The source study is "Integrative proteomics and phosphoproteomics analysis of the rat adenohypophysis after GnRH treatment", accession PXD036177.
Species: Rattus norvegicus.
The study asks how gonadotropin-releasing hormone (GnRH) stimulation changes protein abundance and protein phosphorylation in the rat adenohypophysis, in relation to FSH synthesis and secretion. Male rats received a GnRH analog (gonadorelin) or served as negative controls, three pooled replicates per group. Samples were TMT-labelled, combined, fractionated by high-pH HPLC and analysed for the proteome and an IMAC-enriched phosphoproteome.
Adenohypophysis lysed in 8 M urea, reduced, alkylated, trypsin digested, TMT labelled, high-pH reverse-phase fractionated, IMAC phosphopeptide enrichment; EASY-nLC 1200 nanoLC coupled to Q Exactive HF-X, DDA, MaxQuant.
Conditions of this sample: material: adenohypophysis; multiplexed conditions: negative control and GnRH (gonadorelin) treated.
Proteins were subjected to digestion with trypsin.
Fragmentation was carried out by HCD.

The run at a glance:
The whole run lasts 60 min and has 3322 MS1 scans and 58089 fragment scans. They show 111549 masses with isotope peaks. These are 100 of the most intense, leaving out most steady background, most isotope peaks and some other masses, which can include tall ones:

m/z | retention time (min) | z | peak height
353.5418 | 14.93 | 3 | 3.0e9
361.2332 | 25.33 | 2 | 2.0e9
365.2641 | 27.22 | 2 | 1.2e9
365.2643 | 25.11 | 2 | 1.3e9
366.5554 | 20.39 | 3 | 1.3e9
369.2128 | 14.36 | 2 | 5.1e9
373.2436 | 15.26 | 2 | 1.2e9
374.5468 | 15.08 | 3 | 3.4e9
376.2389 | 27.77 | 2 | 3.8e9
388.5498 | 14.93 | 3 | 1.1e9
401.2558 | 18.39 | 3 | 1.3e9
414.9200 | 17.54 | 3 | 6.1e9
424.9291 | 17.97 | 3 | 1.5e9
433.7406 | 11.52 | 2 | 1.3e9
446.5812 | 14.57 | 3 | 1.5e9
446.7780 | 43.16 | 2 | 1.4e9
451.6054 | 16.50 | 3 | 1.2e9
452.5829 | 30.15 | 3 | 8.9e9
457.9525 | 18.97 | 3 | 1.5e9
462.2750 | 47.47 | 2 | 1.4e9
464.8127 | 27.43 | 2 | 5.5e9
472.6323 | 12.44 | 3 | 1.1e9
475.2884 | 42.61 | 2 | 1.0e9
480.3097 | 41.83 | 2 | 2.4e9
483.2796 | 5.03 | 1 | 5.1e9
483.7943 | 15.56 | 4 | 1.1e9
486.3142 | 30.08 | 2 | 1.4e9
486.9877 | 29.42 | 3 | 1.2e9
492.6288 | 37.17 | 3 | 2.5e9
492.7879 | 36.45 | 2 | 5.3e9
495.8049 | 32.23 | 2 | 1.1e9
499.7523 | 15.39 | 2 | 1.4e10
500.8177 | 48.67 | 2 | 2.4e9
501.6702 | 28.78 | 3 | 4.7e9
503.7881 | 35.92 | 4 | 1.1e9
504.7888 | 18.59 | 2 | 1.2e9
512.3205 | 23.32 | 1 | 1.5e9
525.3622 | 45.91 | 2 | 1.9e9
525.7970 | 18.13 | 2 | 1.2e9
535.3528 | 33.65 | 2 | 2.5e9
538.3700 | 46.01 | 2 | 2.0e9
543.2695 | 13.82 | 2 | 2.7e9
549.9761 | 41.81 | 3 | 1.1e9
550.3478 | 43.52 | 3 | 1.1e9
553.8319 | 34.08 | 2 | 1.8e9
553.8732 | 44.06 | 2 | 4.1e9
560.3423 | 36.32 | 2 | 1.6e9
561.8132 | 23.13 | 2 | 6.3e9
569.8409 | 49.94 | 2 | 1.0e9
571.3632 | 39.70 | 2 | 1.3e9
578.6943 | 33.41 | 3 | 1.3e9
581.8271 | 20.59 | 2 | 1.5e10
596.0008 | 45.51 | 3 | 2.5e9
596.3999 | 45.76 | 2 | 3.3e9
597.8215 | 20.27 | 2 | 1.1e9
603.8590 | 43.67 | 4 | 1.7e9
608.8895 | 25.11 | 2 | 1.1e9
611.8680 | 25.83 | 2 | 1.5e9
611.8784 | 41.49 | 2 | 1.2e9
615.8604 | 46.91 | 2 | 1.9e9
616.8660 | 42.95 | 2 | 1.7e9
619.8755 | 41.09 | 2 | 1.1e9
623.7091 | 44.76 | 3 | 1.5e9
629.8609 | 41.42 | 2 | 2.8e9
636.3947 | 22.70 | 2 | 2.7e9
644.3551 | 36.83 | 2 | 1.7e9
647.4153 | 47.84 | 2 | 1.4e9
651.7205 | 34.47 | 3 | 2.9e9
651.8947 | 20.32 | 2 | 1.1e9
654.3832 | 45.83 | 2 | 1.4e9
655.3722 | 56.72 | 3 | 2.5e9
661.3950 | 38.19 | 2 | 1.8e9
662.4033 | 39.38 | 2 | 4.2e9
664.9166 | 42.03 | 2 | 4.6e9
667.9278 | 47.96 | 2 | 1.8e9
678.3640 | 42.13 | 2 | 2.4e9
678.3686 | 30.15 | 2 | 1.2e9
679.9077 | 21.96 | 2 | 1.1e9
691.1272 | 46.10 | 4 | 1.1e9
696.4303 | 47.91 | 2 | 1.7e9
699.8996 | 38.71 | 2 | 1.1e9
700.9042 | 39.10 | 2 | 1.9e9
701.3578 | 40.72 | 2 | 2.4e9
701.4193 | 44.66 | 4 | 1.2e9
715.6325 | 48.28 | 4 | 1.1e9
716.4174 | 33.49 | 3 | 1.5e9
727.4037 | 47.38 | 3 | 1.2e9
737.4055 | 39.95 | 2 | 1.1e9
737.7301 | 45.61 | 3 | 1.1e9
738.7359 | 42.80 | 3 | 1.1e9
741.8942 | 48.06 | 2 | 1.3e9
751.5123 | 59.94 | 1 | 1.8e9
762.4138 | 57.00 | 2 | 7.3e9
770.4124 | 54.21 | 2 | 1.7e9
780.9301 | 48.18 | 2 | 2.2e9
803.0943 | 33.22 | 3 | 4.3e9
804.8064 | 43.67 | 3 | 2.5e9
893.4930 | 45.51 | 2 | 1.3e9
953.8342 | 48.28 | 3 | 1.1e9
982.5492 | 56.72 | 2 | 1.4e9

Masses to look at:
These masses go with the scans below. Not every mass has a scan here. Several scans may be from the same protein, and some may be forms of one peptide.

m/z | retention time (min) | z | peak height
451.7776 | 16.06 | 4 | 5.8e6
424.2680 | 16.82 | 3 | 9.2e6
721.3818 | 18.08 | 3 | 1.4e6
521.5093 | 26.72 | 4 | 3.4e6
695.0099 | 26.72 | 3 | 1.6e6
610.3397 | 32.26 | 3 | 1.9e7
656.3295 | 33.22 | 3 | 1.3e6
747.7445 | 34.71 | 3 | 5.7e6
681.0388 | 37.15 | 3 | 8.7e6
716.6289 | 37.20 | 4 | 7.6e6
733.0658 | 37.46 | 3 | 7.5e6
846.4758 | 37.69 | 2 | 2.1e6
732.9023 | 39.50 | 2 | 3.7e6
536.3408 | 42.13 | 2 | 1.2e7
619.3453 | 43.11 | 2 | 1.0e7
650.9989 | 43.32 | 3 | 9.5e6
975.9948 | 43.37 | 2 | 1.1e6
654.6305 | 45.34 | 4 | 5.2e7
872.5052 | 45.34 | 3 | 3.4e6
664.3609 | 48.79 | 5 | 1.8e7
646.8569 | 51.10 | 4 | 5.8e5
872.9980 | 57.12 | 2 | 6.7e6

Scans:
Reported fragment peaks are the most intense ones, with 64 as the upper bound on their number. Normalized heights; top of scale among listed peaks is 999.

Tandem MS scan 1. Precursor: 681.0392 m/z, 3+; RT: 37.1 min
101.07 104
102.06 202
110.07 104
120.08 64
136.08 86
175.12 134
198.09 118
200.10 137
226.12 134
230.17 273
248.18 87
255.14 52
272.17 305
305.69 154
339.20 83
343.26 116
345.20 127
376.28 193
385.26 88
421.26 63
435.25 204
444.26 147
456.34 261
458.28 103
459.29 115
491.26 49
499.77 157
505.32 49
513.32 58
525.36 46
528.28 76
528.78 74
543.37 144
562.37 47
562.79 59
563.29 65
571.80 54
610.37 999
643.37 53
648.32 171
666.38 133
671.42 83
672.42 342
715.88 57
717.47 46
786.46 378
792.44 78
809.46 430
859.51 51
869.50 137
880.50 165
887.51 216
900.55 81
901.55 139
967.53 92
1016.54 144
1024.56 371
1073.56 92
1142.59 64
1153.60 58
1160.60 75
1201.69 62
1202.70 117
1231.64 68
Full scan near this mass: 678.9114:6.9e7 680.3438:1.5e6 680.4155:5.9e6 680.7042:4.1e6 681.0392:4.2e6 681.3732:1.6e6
Assigned peaks:
175.12,y_1 +R
272.17,y_2 +P
385.26,y_3 +L
513.32,y_4 +Q
610.37,y_5 +P
305.69,y_5^2+
809.46,y_7 +QA
880.50,y_8 +A
967.53,y_9 +S
1024.56,y_10 +G
1153.60,y_11 +E
343.26,b_1 +[TMT6plex]-L
456.34,b_2 +I
543.37,b_3 +S
672.42,b_4 +E
786.46,b_5 +N
887.51,b_6 +T
1016.54,b_7 +E
1073.56,b_8 +G
1160.60,b_9 +S
1231.64,b_10 +A
255.14,y_2-17
792.44,y_7-17
525.36,b_3-18
869.50,b_6-18
1142.59,b_9-18
859.51,a_6
200.10,int AQ
226.12,int PQ
339.20,int PQL
101.07,Q immonium
102.06,E immonium
230.17,cleaved tag
First choice: [TMT6plex]-LISENTEGSAQAPQLPR as its M+1 isotope
How sure: 99%

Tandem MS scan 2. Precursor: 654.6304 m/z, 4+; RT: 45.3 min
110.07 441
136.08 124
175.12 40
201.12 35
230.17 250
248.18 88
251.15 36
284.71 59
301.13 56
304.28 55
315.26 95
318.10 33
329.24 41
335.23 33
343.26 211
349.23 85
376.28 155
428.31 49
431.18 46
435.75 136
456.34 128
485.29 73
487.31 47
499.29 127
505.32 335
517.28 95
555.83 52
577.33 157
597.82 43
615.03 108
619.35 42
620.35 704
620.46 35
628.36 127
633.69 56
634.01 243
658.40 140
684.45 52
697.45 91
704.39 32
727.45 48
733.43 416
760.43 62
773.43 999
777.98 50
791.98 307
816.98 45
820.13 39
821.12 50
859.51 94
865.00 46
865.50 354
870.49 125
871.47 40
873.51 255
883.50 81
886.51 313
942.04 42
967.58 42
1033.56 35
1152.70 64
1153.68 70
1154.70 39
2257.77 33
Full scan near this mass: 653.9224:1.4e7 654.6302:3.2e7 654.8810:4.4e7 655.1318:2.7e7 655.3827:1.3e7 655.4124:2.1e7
Assigned peaks:
376.28,y_1 +K[TMT6plex]
505.32,y_2 +E
620.35,y_3 +D
733.43,y_4 +I
870.49,y_5 +H
435.75,y_5^2+
1033.56,y_6 +Y
517.28,y_6^2+
760.43,y_8^2+ +K[TMT6plex]E
816.98,y_9^2+ +I
865.50,y_10^2+ +P
577.33,y_10^3+
615.03,y_11^3+ +I
343.26,b_1 +[TMT6plex]-I
456.34,b_2 +L
658.40,b_4 +SD
773.43,b_5 +D
886.51,b_6 +I
727.45,b_9^2+ +PIK[TMT6plex]
791.98,b_10^2+ +E
873.51,b_11^2+ +Y
942.04,b_12^2+ +H
628.36,b_12^3+
487.31,y_2-18
865.00,b_11-17^2+
315.26,a_1
201.12,int LS
251.15,int HI
301.13,int YH
431.18,int LSDD
697.45,int PIK[TMT6plex]E
110.07,H immonium
136.08,Y immonium
230.17,cleaved tag
First choice: [TMT6plex]-ILSDDIPIK[TMT6plex]EYHIDEK[TMT6plex]
How sure: 99%

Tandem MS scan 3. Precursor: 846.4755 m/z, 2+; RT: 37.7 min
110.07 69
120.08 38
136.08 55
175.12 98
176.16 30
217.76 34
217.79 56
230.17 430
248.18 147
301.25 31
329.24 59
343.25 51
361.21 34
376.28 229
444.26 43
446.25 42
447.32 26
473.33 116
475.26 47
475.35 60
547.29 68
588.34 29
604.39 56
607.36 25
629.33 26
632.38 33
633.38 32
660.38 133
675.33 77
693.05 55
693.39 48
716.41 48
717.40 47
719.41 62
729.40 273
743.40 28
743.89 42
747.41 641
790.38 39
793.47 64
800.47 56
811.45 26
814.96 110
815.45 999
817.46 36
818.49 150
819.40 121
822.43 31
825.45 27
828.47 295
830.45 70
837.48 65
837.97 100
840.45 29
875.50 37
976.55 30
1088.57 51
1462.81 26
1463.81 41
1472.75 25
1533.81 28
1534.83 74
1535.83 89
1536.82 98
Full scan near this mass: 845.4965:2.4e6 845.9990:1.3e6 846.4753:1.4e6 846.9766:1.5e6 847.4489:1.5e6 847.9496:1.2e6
Assigned peaks:
376.28,y_1 +K[TMT6plex]
475.35,y_2 +V
604.39,y_3 +E
719.41,y_4 +N[Deamidated]
818.49,y_5 +V
875.50,y_6 +G
976.55,y_7 +T
361.21,b_1 +[TMT6plex]-M
475.26,b_2 +N
588.34,b_3 +L
716.41,b_4 +Q
817.46,b_5 +T
1088.57,b_8 +GVN[Deamidated]
800.47,y_5-18
837.48,precursor-18^2+
837.97,precursor-17^2+
230.17,cleaved tag
First choice: [TMT6plex]-MNLQTGVN[Deamidated]EVK[TMT6plex]
How sure: 99%

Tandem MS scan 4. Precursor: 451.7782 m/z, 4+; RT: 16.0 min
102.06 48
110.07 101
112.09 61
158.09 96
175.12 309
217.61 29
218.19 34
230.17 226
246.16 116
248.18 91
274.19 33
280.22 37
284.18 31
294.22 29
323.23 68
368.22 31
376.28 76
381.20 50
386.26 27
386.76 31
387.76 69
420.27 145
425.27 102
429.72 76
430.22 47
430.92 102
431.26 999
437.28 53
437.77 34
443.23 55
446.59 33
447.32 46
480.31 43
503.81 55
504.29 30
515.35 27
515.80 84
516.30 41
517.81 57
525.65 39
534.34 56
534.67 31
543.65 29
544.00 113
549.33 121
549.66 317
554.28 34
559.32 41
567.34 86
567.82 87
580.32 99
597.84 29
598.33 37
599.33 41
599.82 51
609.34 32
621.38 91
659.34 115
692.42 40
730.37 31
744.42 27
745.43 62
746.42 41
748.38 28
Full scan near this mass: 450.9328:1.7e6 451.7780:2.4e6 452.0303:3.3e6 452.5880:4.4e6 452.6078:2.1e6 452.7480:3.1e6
Assigned peaks:
175.12,y_1 +R
323.23,y_3^2+ +LK[TMT6plex]
387.76,y_4^2+ +E
609.34,y_8^2+
294.22,b_1^2+ +[TMT6plex]-K[TMT6plex]
386.76,b_3^2+ +AN
515.80,b_5^2+ +EE
580.32,b_6^2+ +E
544.00,b_8^3+ +LK[TMT6plex]
158.09,y_1-17
515.35,y_2-17
102.06,E immonium
112.09,R-17 immonium
230.17,cleaved tag
First choice: [TMT6plex]-K[TMT6plex]ANEEELK[TMT6plex]R
How sure: 90%

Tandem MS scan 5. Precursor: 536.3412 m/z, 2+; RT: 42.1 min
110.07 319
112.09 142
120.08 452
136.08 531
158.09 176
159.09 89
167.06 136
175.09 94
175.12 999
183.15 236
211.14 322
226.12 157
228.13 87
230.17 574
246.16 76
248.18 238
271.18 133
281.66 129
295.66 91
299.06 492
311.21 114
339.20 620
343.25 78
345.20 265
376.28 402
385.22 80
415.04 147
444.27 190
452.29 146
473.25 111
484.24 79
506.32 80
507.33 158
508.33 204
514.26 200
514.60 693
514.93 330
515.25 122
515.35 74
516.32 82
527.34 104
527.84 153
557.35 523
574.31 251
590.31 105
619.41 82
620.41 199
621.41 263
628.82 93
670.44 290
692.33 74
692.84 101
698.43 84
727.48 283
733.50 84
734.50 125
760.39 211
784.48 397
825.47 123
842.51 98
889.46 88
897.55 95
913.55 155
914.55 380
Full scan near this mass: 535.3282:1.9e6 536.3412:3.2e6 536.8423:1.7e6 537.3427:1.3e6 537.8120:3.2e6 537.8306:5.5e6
Assigned peaks:
175.12,y_1 +R
727.48,y_6
345.20,b_1 +[TMT6plex]-D
444.27,b_2 +V
557.35,b_3 +L
670.44,b_4 +L
784.48,b_5 +N
897.55,b_6 +L
158.09,y_1-17
271.18,y_2-17
385.22,y_3-17
527.34,precursor-18^2+
112.09,R-17 immonium
230.17,cleaved tag
First choice: [TMT6plex]-DVLLNLR
How sure: 99%

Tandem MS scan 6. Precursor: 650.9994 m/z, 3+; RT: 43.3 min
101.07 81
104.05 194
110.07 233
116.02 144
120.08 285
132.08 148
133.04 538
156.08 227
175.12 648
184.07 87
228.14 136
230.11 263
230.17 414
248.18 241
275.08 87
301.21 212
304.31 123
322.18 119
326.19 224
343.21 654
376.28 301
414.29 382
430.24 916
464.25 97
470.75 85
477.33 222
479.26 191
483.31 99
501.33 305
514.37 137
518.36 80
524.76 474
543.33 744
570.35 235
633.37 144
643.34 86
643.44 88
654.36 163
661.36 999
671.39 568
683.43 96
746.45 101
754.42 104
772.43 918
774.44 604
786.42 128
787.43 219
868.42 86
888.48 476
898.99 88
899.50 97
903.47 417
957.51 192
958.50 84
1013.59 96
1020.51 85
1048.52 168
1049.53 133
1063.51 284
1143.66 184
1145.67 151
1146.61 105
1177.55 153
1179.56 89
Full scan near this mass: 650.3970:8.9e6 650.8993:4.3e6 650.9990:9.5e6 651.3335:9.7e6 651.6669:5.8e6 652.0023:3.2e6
Assigned peaks:
175.12,y_1 +R
343.21,y_3 +PA
430.24,y_4 +S
543.33,y_5 +L
671.39,y_6 +Q
772.43,y_7 +T
903.47,y_8 +M
1063.51,y_9 +C[Carbamidomethyl]
1177.55,y_10 +N
301.21,b_1 +[TMT6plex]-A
414.29,b_2 +I
501.33,b_3 +S
661.36,b_4 +C[Carbamidomethyl]
774.44,b_5 +L
888.48,b_6 +N
1048.52,b_7 +C[Carbamidomethyl]
1179.56,b_8 +M
326.19,y_3-17
654.36,y_6-17
754.42,y_7-18
483.31,b_3-18
643.34,b_4-18
633.37,a_4
228.14,int LN
230.11,int TQ
275.08,int NC[Carbamidomethyl]
101.07,Q immonium
104.05,M immonium
133.04,C(cam) immonium
230.17,cleaved tag
First choice: [TMT6plex]-AISC[Carbamidomethyl]LNC[Carbamidomethyl]MTQLSPAR
How sure: 99%

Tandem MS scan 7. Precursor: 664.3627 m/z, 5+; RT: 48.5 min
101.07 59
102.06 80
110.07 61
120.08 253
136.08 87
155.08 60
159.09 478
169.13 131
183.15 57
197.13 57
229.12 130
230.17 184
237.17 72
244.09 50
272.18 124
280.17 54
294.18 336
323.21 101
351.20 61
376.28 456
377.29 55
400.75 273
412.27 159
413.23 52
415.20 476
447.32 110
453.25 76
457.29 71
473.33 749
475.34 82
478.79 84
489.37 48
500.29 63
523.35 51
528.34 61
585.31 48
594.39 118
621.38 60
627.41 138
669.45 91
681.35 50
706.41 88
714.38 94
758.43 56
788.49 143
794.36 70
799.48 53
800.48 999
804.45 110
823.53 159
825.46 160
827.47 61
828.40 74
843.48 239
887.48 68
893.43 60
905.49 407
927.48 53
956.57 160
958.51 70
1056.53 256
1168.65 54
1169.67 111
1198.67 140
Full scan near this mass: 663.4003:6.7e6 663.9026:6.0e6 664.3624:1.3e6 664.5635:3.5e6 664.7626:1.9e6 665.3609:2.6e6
Assigned peaks:
376.28,y_1 +K[TMT6plex]
473.33,y_2 +P
237.17,y_2^2+
669.45,y_4 +PV
823.53,y_6 +PG
412.27,y_6^2+
528.34,b_3 +[TMT6plex]-QVA
627.41,b_4 +V
843.48,b_6 +SE
956.57,b_7 +L
825.46,b_6-18
294.18,int PVP
351.20,int PGPV
101.07,Q immonium
102.06,E immonium
230.17,cleaved tag
First choice: [TMT6plex]-QVAVSELLENVGQVNEQDGGAQPGPVPK[TMT6plex]
How sure: 90%

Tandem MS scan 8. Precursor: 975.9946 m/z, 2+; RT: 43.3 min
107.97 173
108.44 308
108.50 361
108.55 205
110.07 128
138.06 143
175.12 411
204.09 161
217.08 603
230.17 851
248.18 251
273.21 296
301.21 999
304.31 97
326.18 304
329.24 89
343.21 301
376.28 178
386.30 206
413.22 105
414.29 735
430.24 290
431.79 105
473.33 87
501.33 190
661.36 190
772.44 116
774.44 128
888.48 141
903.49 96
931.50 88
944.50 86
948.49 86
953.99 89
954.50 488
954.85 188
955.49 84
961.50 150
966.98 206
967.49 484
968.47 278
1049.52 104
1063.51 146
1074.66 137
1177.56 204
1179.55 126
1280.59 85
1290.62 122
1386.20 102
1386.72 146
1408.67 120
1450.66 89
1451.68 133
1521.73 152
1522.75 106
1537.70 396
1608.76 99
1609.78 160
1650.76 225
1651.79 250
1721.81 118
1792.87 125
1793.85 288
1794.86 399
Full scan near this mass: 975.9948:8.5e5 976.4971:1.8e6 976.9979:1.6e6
The same neutral mass as scan 6, at another charge and at about the same time. Recurring here: that scan's b_8, y_1, y_3, y_4, y_7, y_8, y_9 and y_10.
Assigned peaks:
175.12,y_1 +R
343.21,y_3 +PA
430.24,y_4 +S
772.44,y_7 +TQL
903.49,y_8 +M
1063.51,y_9 +C[Carbamidomethyl]
1177.56,y_10 +N
1290.62,y_11 +L
1450.66,y_12 +C[Carbamidomethyl]
1537.70,y_13 +S
1650.76,y_14 +I
301.21,b_1 +[TMT6plex]-A
414.29,b_2 +I
501.33,b_3 +S
661.36,b_4 +C[Carbamidomethyl]
774.44,b_5 +L
888.48,b_6 +N
1179.55,b_8 +C[Carbamidomethyl]M
1280.59,b_9 +T
1408.67,b_10 +Q
1521.73,b_11 +L
1608.76,b_12 +S
326.18,y_3-17
413.22,y_4-17
273.21,a_1
386.30,a_2
473.33,a_3
966.98,precursor-18^2+
967.49,precursor-17^2+
230.17,cleaved tag
1609.78,b_12 isotope
First choice: [TMT6plex]-AISC[Carbamidomethyl]LNC[Carbamidomethyl]MTQLSPAR
How sure: 99%

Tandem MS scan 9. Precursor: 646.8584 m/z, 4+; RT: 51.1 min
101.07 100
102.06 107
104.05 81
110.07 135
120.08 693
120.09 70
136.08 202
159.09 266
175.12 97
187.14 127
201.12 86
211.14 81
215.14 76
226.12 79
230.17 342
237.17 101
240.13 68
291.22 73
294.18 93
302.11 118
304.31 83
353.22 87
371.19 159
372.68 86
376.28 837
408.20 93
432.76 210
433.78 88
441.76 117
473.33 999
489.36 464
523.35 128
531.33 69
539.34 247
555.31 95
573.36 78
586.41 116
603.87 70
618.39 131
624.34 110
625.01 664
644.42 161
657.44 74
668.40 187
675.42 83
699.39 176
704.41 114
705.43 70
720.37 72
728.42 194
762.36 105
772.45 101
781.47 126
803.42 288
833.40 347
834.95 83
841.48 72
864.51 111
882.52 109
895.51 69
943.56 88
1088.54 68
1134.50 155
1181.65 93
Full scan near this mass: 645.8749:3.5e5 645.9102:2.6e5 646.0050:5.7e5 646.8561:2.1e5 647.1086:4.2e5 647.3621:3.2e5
Assigned peaks: none made
First choice: none found

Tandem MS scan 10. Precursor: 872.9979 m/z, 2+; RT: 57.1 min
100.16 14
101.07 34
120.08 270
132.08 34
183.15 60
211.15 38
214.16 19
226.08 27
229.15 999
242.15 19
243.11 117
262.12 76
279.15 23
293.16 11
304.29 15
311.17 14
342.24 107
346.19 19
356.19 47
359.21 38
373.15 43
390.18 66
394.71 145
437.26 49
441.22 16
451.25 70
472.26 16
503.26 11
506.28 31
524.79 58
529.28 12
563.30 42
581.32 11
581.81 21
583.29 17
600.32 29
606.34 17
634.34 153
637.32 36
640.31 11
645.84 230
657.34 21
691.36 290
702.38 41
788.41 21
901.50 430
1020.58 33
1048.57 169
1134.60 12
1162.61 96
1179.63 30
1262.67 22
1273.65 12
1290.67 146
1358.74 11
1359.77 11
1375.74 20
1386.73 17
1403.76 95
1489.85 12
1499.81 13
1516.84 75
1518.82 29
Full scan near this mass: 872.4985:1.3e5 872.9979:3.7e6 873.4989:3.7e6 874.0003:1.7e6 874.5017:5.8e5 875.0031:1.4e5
Assigned peaks:
229.15,y_2 +PL
342.24,y_3 +L
359.21,b_1 +[TMT6plex]-E
506.28,b_2 +F
563.30,b_3 +G
634.34,b_4 +A
691.36,b_5 +G
788.41,b_6 +P
901.50,b_7 +L
1048.57,b_8 +F
1162.61,b_9 +N
1290.67,b_10 +Q
1403.76,b_11 +I
1516.84,b_12 +L
211.15,y_2-18
1273.65,b_10-17
1386.73,b_11-17
1499.81,b_12-17
606.34,a_4
1020.58,a_8
1262.67,a_10
214.16,int QI-28
242.15,int QI
243.11,int NQ
262.12,int FN
356.19,int NQI
390.18,int FNQ
472.26,int PLFN
503.26,int LFNQ
600.32,int PLFNQ
101.07,Q immonium
120.08,F immonium
First choice: [TMT6plex]-EFGAGPLFNQILPL
How sure: 99%

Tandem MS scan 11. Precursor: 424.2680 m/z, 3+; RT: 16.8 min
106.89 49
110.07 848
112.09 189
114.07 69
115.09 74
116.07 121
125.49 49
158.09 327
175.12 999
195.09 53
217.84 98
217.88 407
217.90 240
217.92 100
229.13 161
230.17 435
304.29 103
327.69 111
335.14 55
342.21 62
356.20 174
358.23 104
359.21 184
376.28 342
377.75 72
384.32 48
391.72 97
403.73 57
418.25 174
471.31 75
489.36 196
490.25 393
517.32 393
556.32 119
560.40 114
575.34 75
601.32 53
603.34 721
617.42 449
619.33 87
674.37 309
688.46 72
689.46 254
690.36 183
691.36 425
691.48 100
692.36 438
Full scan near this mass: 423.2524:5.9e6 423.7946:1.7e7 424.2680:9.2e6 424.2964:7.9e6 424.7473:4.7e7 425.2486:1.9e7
Assigned peaks:
376.28,y_1 +K[TMT6plex]
489.36,y_2 +L
560.40,y_3 +A
617.42,y_4 +G
377.75,y_5^2+ +H
418.25,b_2 +[TMT6plex]-ST
517.32,b_3 +V
327.69,b_4^2+ +H
356.20,b_5^2+ +G
391.72,b_6^2+ +A
110.07,H immonium
230.17,cleaved tag
First choice: [TMT6plex]-STVHGALK[TMT6plex]
How sure: 99%

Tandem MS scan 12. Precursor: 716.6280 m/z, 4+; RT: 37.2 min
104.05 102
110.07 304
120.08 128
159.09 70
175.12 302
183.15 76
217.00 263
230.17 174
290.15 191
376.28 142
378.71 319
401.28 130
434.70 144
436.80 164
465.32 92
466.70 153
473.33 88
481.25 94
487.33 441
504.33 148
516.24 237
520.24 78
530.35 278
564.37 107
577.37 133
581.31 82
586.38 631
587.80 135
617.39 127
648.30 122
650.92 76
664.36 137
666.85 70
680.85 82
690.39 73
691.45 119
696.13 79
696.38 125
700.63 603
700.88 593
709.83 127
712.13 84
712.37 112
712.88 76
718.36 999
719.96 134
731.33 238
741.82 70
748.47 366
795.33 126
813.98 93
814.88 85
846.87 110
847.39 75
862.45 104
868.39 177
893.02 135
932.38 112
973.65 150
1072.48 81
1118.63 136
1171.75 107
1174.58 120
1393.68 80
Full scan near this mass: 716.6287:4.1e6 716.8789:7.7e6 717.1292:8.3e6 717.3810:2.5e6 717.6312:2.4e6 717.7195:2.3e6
Assigned peaks:
175.12,y_1 +R
290.15,y_2 +D
520.24,y_4 +TE
648.30,y_5 +Q
795.33,y_6 +M[Oxidation]
466.70,y_7^2+ +H
741.82,y_13^2+
846.87,y_15^2+ +PL
401.28,b_3^2+ +[TMT6plex]-K[TMT6plex]LT
436.80,b_4^2+ +A
973.65,b_5 +T
487.33,b_5^2+
1171.75,b_7 +PT
586.38,b_7^2+
691.45,b_9^2+ +PL
719.96,b_10^2+ +G
748.47,b_11^2+ +G
813.98,b_12^2+ +M
893.02,b_14^2+ +TG
690.39,b_16^3+ +FH
731.33,y_6-64
868.39,y_7-64
434.70,y_7-64^2+
1072.48,y_9-64
814.88,y_15-64^2+
577.37,b_7-18^2+
700.63,precursor-64^4+
712.13,precursor-18^4+
712.37,precursor-17^4+
104.05,M immonium
110.07,H immonium
120.08,F immonium
230.17,cleaved tag
700.88,precursor-64^4+ isotope
First choice: [TMT6plex]-K[TMT6plex]LTATPTPLGGMTGFHM[Oxidation]QTEDR
How sure: 99%

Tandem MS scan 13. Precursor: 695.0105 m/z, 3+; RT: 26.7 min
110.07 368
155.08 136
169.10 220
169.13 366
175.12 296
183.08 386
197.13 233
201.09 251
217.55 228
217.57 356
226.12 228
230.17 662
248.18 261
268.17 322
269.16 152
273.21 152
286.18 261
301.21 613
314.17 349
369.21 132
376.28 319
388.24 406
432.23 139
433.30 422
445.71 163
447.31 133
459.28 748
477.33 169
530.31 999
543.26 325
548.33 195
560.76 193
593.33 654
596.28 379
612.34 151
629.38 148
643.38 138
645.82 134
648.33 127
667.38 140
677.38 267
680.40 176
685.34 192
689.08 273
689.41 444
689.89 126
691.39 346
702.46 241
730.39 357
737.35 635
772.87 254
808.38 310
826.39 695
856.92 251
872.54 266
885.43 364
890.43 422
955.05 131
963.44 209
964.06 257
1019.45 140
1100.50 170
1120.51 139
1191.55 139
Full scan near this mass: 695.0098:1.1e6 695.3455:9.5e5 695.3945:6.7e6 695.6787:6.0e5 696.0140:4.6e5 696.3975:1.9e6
Assigned peaks:
175.12,y_1 +R
543.26,y_5
826.39,y_8 +PAD
963.44,y_9 +H
1100.50,y_10 +H
737.35,y_13^2+ +PYL
772.87,y_14^2+ +A
856.92,y_16^2+ +PA
885.43,y_17^2+ +G
201.09,b_2 +[Acetyl]-SA
314.17,b_3 +L
183.08,b_2-18
286.18,a_3
226.12,int GPA
268.17,int LGP
648.33,int PYLHH
110.07,H immonium
First choice: [Acetyl]-SALGPAAPYLHHPADSHSGR
How sure: 99%

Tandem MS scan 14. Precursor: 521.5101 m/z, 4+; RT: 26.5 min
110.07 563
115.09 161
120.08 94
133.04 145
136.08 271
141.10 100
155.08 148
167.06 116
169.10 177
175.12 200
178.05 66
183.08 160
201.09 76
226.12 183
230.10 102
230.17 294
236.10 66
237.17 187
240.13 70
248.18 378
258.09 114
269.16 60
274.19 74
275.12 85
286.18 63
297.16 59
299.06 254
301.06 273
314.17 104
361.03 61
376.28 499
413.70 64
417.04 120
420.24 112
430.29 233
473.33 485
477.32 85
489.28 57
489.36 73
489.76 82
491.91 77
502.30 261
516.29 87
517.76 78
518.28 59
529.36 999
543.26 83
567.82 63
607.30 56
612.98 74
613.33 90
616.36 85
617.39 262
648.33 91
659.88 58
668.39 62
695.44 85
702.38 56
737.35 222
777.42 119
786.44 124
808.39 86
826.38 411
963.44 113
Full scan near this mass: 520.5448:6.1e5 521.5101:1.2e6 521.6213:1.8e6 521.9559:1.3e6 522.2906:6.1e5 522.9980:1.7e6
The same neutral mass as scan 13, in a different charge state and at about the same time. Shared peaks include that scan's b_2, b_3, y_1, y_8, y_9 and y_13^2+.
Assigned peaks:
175.12,y_1 +R
826.38,y_8
413.70,y_8^2+
963.44,y_9 +H
607.30,y_11^2+ +LH
737.35,y_13^2+ +PY
491.91,y_13^3+
808.39,y_15^2+ +AA
201.09,b_2 +[Acetyl]-SA
314.17,b_3 +L
183.08,b_2-18
286.18,a_3
226.12,int GPA
240.13,int PAA
297.16,int GPAA
648.33,int PYLHH
110.07,H immonium
136.08,Y immonium
First choice: [Acetyl]-SALGPAAPYLHHPADSHSGR
How sure: 90%

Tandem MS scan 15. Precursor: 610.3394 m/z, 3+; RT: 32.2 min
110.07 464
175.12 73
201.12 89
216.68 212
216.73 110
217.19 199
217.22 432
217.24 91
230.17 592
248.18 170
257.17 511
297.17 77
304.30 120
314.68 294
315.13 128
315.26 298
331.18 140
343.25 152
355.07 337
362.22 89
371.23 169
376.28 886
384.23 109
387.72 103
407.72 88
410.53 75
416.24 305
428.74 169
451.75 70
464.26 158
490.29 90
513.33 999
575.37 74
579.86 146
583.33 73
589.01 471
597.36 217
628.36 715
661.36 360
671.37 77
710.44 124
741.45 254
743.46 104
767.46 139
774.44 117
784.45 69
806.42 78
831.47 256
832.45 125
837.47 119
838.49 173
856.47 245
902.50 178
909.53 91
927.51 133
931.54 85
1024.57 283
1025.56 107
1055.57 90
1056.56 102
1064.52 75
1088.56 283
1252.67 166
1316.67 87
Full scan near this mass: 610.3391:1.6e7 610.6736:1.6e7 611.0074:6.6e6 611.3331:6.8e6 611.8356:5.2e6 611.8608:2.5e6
Assigned peaks:
376.28,y_1 +K[TMT6plex]
513.33,y_2 +H
257.17,y_2^2+
628.36,y_3 +D
314.68,y_3^2+
741.45,y_4 +I
371.23,y_4^2+
856.47,y_5 +D
428.74,y_5^2+
927.51,y_6 +A
464.26,y_6^2+
1055.57,y_8 +GA
343.25,b_1 +[TMT6plex]-I
490.29,b_2 +M[Oxidation]
661.36,b_4 +GN
774.44,b_5 +L
831.47,b_6 +G
902.50,b_7 +A
1088.56,b_9 +AD
1316.67,b_11 +ID
362.22,y_4-18^2+
597.36,b_4-64
710.44,b_5-64
767.46,b_6-64
1252.67,b_11-64
315.26,a_1
589.01,precursor-64^3+
315.13,int GAAD
110.07,H immonium
230.17,cleaved tag
First choice: [TMT6plex]-IM[Oxidation]GNLGAADIDHK[TMT6plex]
How sure: 99%

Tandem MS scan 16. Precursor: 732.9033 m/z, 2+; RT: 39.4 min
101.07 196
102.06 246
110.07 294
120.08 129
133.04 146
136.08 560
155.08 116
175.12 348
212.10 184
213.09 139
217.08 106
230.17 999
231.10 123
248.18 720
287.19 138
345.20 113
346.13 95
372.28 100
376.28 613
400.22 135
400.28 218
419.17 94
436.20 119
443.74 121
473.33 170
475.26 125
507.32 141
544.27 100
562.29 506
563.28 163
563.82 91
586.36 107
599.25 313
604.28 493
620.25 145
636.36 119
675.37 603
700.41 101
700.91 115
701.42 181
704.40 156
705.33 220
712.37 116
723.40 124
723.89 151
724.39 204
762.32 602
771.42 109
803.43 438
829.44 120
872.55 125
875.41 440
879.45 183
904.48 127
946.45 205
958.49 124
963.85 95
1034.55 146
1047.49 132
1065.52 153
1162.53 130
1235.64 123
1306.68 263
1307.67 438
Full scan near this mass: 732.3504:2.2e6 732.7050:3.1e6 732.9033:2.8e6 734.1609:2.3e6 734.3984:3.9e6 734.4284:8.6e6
Assigned peaks:
376.28,y_1 +K[TMT6plex]
507.32,y_2 +M
636.36,y_3 +E
879.45,y_5 +NE
1065.52,y_6 +W
287.19,b_1 +[TMT6plex]-G
400.28,b_2 +L
586.36,b_3 +W
700.41,b_4 +N
829.44,b_5 +E
958.49,b_6 +E
1047.49,y_6-18
372.28,a_2
723.89,precursor-18^2+
724.39,precursor-17^2+
102.06,E immonium
230.17,cleaved tag
First choice: [TMT6plex]-GLWNEEMK[TMT6plex]
How sure: 99%
Looks chimeric with: [TMT6plex]-MNSLQTEDTAIYYC[Carbamidomethyl]TR (3+), giving y_1 175.12, y_3 436.20, b_2 475.26, b_3 562.29, b_4 675.37, y_5 762.32, b_5 803.43, y_6 875.41, b_6 904.48, y_7 946.45, y_9 1162.53

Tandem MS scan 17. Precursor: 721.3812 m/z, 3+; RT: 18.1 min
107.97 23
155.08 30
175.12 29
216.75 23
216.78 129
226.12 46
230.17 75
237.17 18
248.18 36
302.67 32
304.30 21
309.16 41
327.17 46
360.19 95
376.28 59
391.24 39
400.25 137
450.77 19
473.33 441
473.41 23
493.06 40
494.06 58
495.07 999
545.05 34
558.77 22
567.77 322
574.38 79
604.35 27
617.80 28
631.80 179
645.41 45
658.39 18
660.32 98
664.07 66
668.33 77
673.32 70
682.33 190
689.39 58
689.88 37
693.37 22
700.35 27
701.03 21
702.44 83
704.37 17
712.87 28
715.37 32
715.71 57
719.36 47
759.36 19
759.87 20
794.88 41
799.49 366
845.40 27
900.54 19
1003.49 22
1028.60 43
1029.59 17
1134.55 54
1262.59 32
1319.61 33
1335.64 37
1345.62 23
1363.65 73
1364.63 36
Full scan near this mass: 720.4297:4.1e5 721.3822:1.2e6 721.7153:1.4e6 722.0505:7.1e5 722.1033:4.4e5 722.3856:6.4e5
Assigned peaks:
376.28,y_1 +K[TMT6plex]
473.33,y_2 +P
237.17,y_2^2+
574.38,y_3 +T
645.41,y_4 +A
702.44,y_5 +G
799.49,y_6 +P
400.25,y_6^2+
900.54,y_7 +T
450.77,y_7^2+
1028.60,y_8 +Q
604.35,b_2 +[TMT6plex]-RW[Dioxidation]
302.67,b_2^2+
719.36,b_3 +D
360.19,b_3^2+
1134.55,b_7
567.77,b_7^2+
1262.59,b_8 +Q
631.80,b_8^2+
1363.65,b_9 +T
682.33,b_9^2+
759.36,b_11^2+ +PG
794.88,b_12^2+ +A
845.40,b_13^2+ +T
391.24,y_6-18^2+
558.77,b_7-18^2+
1345.62,b_9-18
673.32,b_9-18^2+
715.37,precursor-18^3+
715.71,precursor-17^3+
155.08,int PG
226.12,int PGA
309.16,int QTP-18
327.17,int QTP
230.17,cleaved tag
759.87,b_11^2+ isotope
First choice: [TMT6plex]-RW[Dioxidation]DQTADQTPGATPK[TMT6plex]
How sure: 90%

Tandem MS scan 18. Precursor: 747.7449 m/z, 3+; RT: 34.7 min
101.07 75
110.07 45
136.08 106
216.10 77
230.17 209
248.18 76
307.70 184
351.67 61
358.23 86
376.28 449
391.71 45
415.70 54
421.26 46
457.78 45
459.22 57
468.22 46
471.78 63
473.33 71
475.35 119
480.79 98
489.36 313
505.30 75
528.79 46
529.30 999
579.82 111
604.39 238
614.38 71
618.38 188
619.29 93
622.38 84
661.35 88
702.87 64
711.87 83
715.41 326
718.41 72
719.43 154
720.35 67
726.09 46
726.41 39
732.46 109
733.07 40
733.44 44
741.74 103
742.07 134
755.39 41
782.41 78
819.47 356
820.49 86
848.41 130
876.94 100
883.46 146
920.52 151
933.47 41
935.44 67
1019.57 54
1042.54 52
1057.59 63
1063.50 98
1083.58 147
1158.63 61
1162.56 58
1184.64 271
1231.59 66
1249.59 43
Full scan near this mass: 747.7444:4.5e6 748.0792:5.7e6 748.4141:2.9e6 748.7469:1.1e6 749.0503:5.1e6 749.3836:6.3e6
Assigned peaks:
376.28,y_1 +K[TMT6plex]
489.36,y_2 +L
604.39,y_3 +D
732.46,y_4 +Q
819.47,y_5 +S
920.52,y_6 +T
1083.58,y_7 +Y
1184.64,y_8 +T
614.38,b_3 +[TMT6plex]-RLD
307.70,b_3^2+
421.26,b_5^2+ +IN
471.78,b_6^2+ +T
1057.59,b_7 +N[Deamidated]
529.30,b_7^2+
1158.63,b_8 +T
579.82,b_8^2+
661.35,b_9^2+ +Y
711.87,b_10^2+ +T
755.39,b_11^2+ +S
876.94,b_13^2+ +QD
933.47,b_14^2+ +L
715.41,y_4-17
702.87,b_10-18^2+
741.74,precursor-18^3+
742.07,precursor-17^3+
216.10,int NT
101.07,Q immonium
136.08,Y immonium
230.17,cleaved tag
First choice: [TMT6plex]-RLDINTN[Deamidated]TYTSQDLK[TMT6plex]
How sure: 99%

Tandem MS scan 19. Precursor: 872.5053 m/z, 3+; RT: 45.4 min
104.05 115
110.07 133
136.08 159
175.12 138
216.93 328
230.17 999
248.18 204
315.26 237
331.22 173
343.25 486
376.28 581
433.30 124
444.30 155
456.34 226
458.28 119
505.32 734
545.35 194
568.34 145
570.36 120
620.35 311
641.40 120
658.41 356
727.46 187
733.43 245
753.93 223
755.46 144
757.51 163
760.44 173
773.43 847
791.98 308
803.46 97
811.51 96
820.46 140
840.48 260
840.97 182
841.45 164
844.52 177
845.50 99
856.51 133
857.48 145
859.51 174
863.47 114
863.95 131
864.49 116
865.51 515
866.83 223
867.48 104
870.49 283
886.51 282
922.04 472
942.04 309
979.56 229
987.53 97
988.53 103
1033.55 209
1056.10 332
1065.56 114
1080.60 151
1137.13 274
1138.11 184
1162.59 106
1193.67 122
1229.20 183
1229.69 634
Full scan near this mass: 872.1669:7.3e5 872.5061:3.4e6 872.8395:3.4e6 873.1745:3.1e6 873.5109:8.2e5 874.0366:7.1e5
Same neutral mass as scan 2, at another charge and at about the same time. The peaks in common include that scan's y_1, y_2, y_3, y_4, y_5, y_6, y_8^2+ and y_10^2+.
Assigned peaks:
376.28,y_1 +K[TMT6plex]
505.32,y_2 +E
620.35,y_3 +D
733.43,y_4 +I
870.49,y_5 +H
1033.55,y_6 +Y
1162.59,y_7 +E
760.44,y_8^2+ +K[TMT6plex]
865.51,y_10^2+ +PI
922.04,y_11^2+ +I
979.56,y_12^2+ +D
1080.60,y_14^2+ +SD
1137.13,y_15^2+ +L
343.25,b_1 +[TMT6plex]-I
456.34,b_2 +L
658.41,b_4 +SD
773.43,b_5 +D
886.51,b_6 +I
727.46,b_9^2+ +PIK[TMT6plex]
791.98,b_10^2+ +E
942.04,b_12^2+ +YH
1056.10,b_14^2+ +ID
856.51,y_10-18^2+
315.26,a_1
866.83,precursor-17^3+
110.07,H immonium
136.08,Y immonium
230.17,cleaved tag
First choice: [TMT6plex]-ILSDDIPIK[TMT6plex]EYHIDEK[TMT6plex]
How sure: 99%

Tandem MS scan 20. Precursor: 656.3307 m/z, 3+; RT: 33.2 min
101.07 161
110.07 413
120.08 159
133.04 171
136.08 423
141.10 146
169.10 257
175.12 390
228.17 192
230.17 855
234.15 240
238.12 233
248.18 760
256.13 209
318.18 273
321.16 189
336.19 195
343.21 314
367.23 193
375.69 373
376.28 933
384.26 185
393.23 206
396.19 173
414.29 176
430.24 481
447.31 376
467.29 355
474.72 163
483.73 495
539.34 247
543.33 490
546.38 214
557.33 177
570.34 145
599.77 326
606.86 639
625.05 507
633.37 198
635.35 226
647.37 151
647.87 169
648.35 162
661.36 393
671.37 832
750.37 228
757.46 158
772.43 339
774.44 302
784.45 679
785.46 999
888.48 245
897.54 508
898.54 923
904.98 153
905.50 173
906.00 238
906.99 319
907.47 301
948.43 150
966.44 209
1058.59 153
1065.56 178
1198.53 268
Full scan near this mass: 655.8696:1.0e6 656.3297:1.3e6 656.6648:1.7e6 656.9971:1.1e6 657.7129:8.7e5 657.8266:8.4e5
Relative to scan 6, this peptide measures about 15.99 Da heavier. Recurring here: that scan's b_4, b_5, b_6, y_1, y_3, y_4, y_5 and y_7.
Assigned peaks:
175.12,y_1 +R
343.21,y_3 +PA
430.24,y_4 +S
543.33,y_5 +L
336.19,y_6^2+ +Q
772.43,y_7 +T
414.29,b_2 +[TMT6plex]-AI
661.36,b_4 +SC[Carbamidomethyl]
774.44,b_5 +L
888.48,b_6 +N
101.07,Q immonium
133.04,C(cam) immonium
230.17,cleaved tag
First choice: [TMT6plex]-AISC[Carbamidomethyl]LNC[Carbamidomethyl]M[Oxidation]TQLSPAR
How sure: 99%

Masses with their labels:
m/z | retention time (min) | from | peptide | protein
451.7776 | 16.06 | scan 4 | [TMT6plex]-K[TMT6plex]ANEEELK[TMT6plex]R | Psmd6
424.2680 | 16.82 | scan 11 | [TMT6plex]-STVHGALK[TMT6plex] | Wfs1
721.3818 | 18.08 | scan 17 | [TMT6plex]-RW[Dioxidation]DQTADQTPGATPK[TMT6plex] | Sf3b1
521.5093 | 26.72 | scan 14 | [Acetyl]-SALGPAAPYLHHPADSHSGR | Commd5
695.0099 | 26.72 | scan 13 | [Acetyl]-SALGPAAPYLHHPADSHSGR | Commd5
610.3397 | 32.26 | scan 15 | [TMT6plex]-IM[Oxidation]GNLGAADIDHK[TMT6plex] | Sf3b1
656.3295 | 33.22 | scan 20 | [TMT6plex]-AISC[Carbamidomethyl]LNC[Carbamidomethyl]M[Oxidation]TQLSPAR | Wfs1
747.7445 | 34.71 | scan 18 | [TMT6plex]-RLDINTN[Deamidated]TYTSQDLK[TMT6plex] | Sil1
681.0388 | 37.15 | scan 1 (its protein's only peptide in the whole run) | [TMT6plex]-LISENTEGSAQAPQLPR as its M+1 isotope | Map4k5 (rests on one peptide)
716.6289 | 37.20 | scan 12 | [TMT6plex]-K[TMT6plex]LTATPTPLGGMTGFHM[Oxidation]QTEDR | Sf3b1
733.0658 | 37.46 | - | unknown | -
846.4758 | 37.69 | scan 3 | [TMT6plex]-MNLQTGVN[Deamidated]EVK[TMT6plex] | Sil1
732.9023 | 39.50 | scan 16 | [TMT6plex]-GLWNEEMK[TMT6plex] | Rrm1
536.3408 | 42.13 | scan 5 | [TMT6plex]-DVLLNLR | Wfs1
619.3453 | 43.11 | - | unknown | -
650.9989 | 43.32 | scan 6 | [TMT6plex]-AISC[Carbamidomethyl]LNC[Carbamidomethyl]MTQLSPAR | Wfs1
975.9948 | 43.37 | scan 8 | [TMT6plex]-AISC[Carbamidomethyl]LNC[Carbamidomethyl]MTQLSPAR | Wfs1
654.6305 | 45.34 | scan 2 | [TMT6plex]-ILSDDIPIK[TMT6plex]EYHIDEK[TMT6plex] | Rad23a
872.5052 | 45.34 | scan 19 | [TMT6plex]-ILSDDIPIK[TMT6plex]EYHIDEK[TMT6plex] | Rad23a
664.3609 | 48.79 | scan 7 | [TMT6plex]-QVAVSELLENVGQVNEQDGGAQPGPVPK[TMT6plex] | Wfs1
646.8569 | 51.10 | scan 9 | unknown | -
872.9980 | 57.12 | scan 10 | [TMT6plex]-EFGAGPLFNQILPL | Sf3b1

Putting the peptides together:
- Scans 3 and 18: 2 peptides of Nucleotide exchange factor SIL1 (Sil1, Q6P6S4). These scans cover residues 93-103 and 122-136 of its 465 residues.
- Scans 5, 6, 7, 8, 11 and 20: 4 peptides of Wolframin ER transmembrane glycoprotein (Wfs1, E9PT53). These scans cover residues 248-275, 865-871, 897-911 and 922-929 of its 943 residues.
- Scans 10, 12, 15 and 17: 4 peptides of Splicing factor 3B subunit 1 (Sf3b1, G3V7T6). These scans cover residues 199-213, 430-451, 525-538 and 875-887 of its 1304 residues.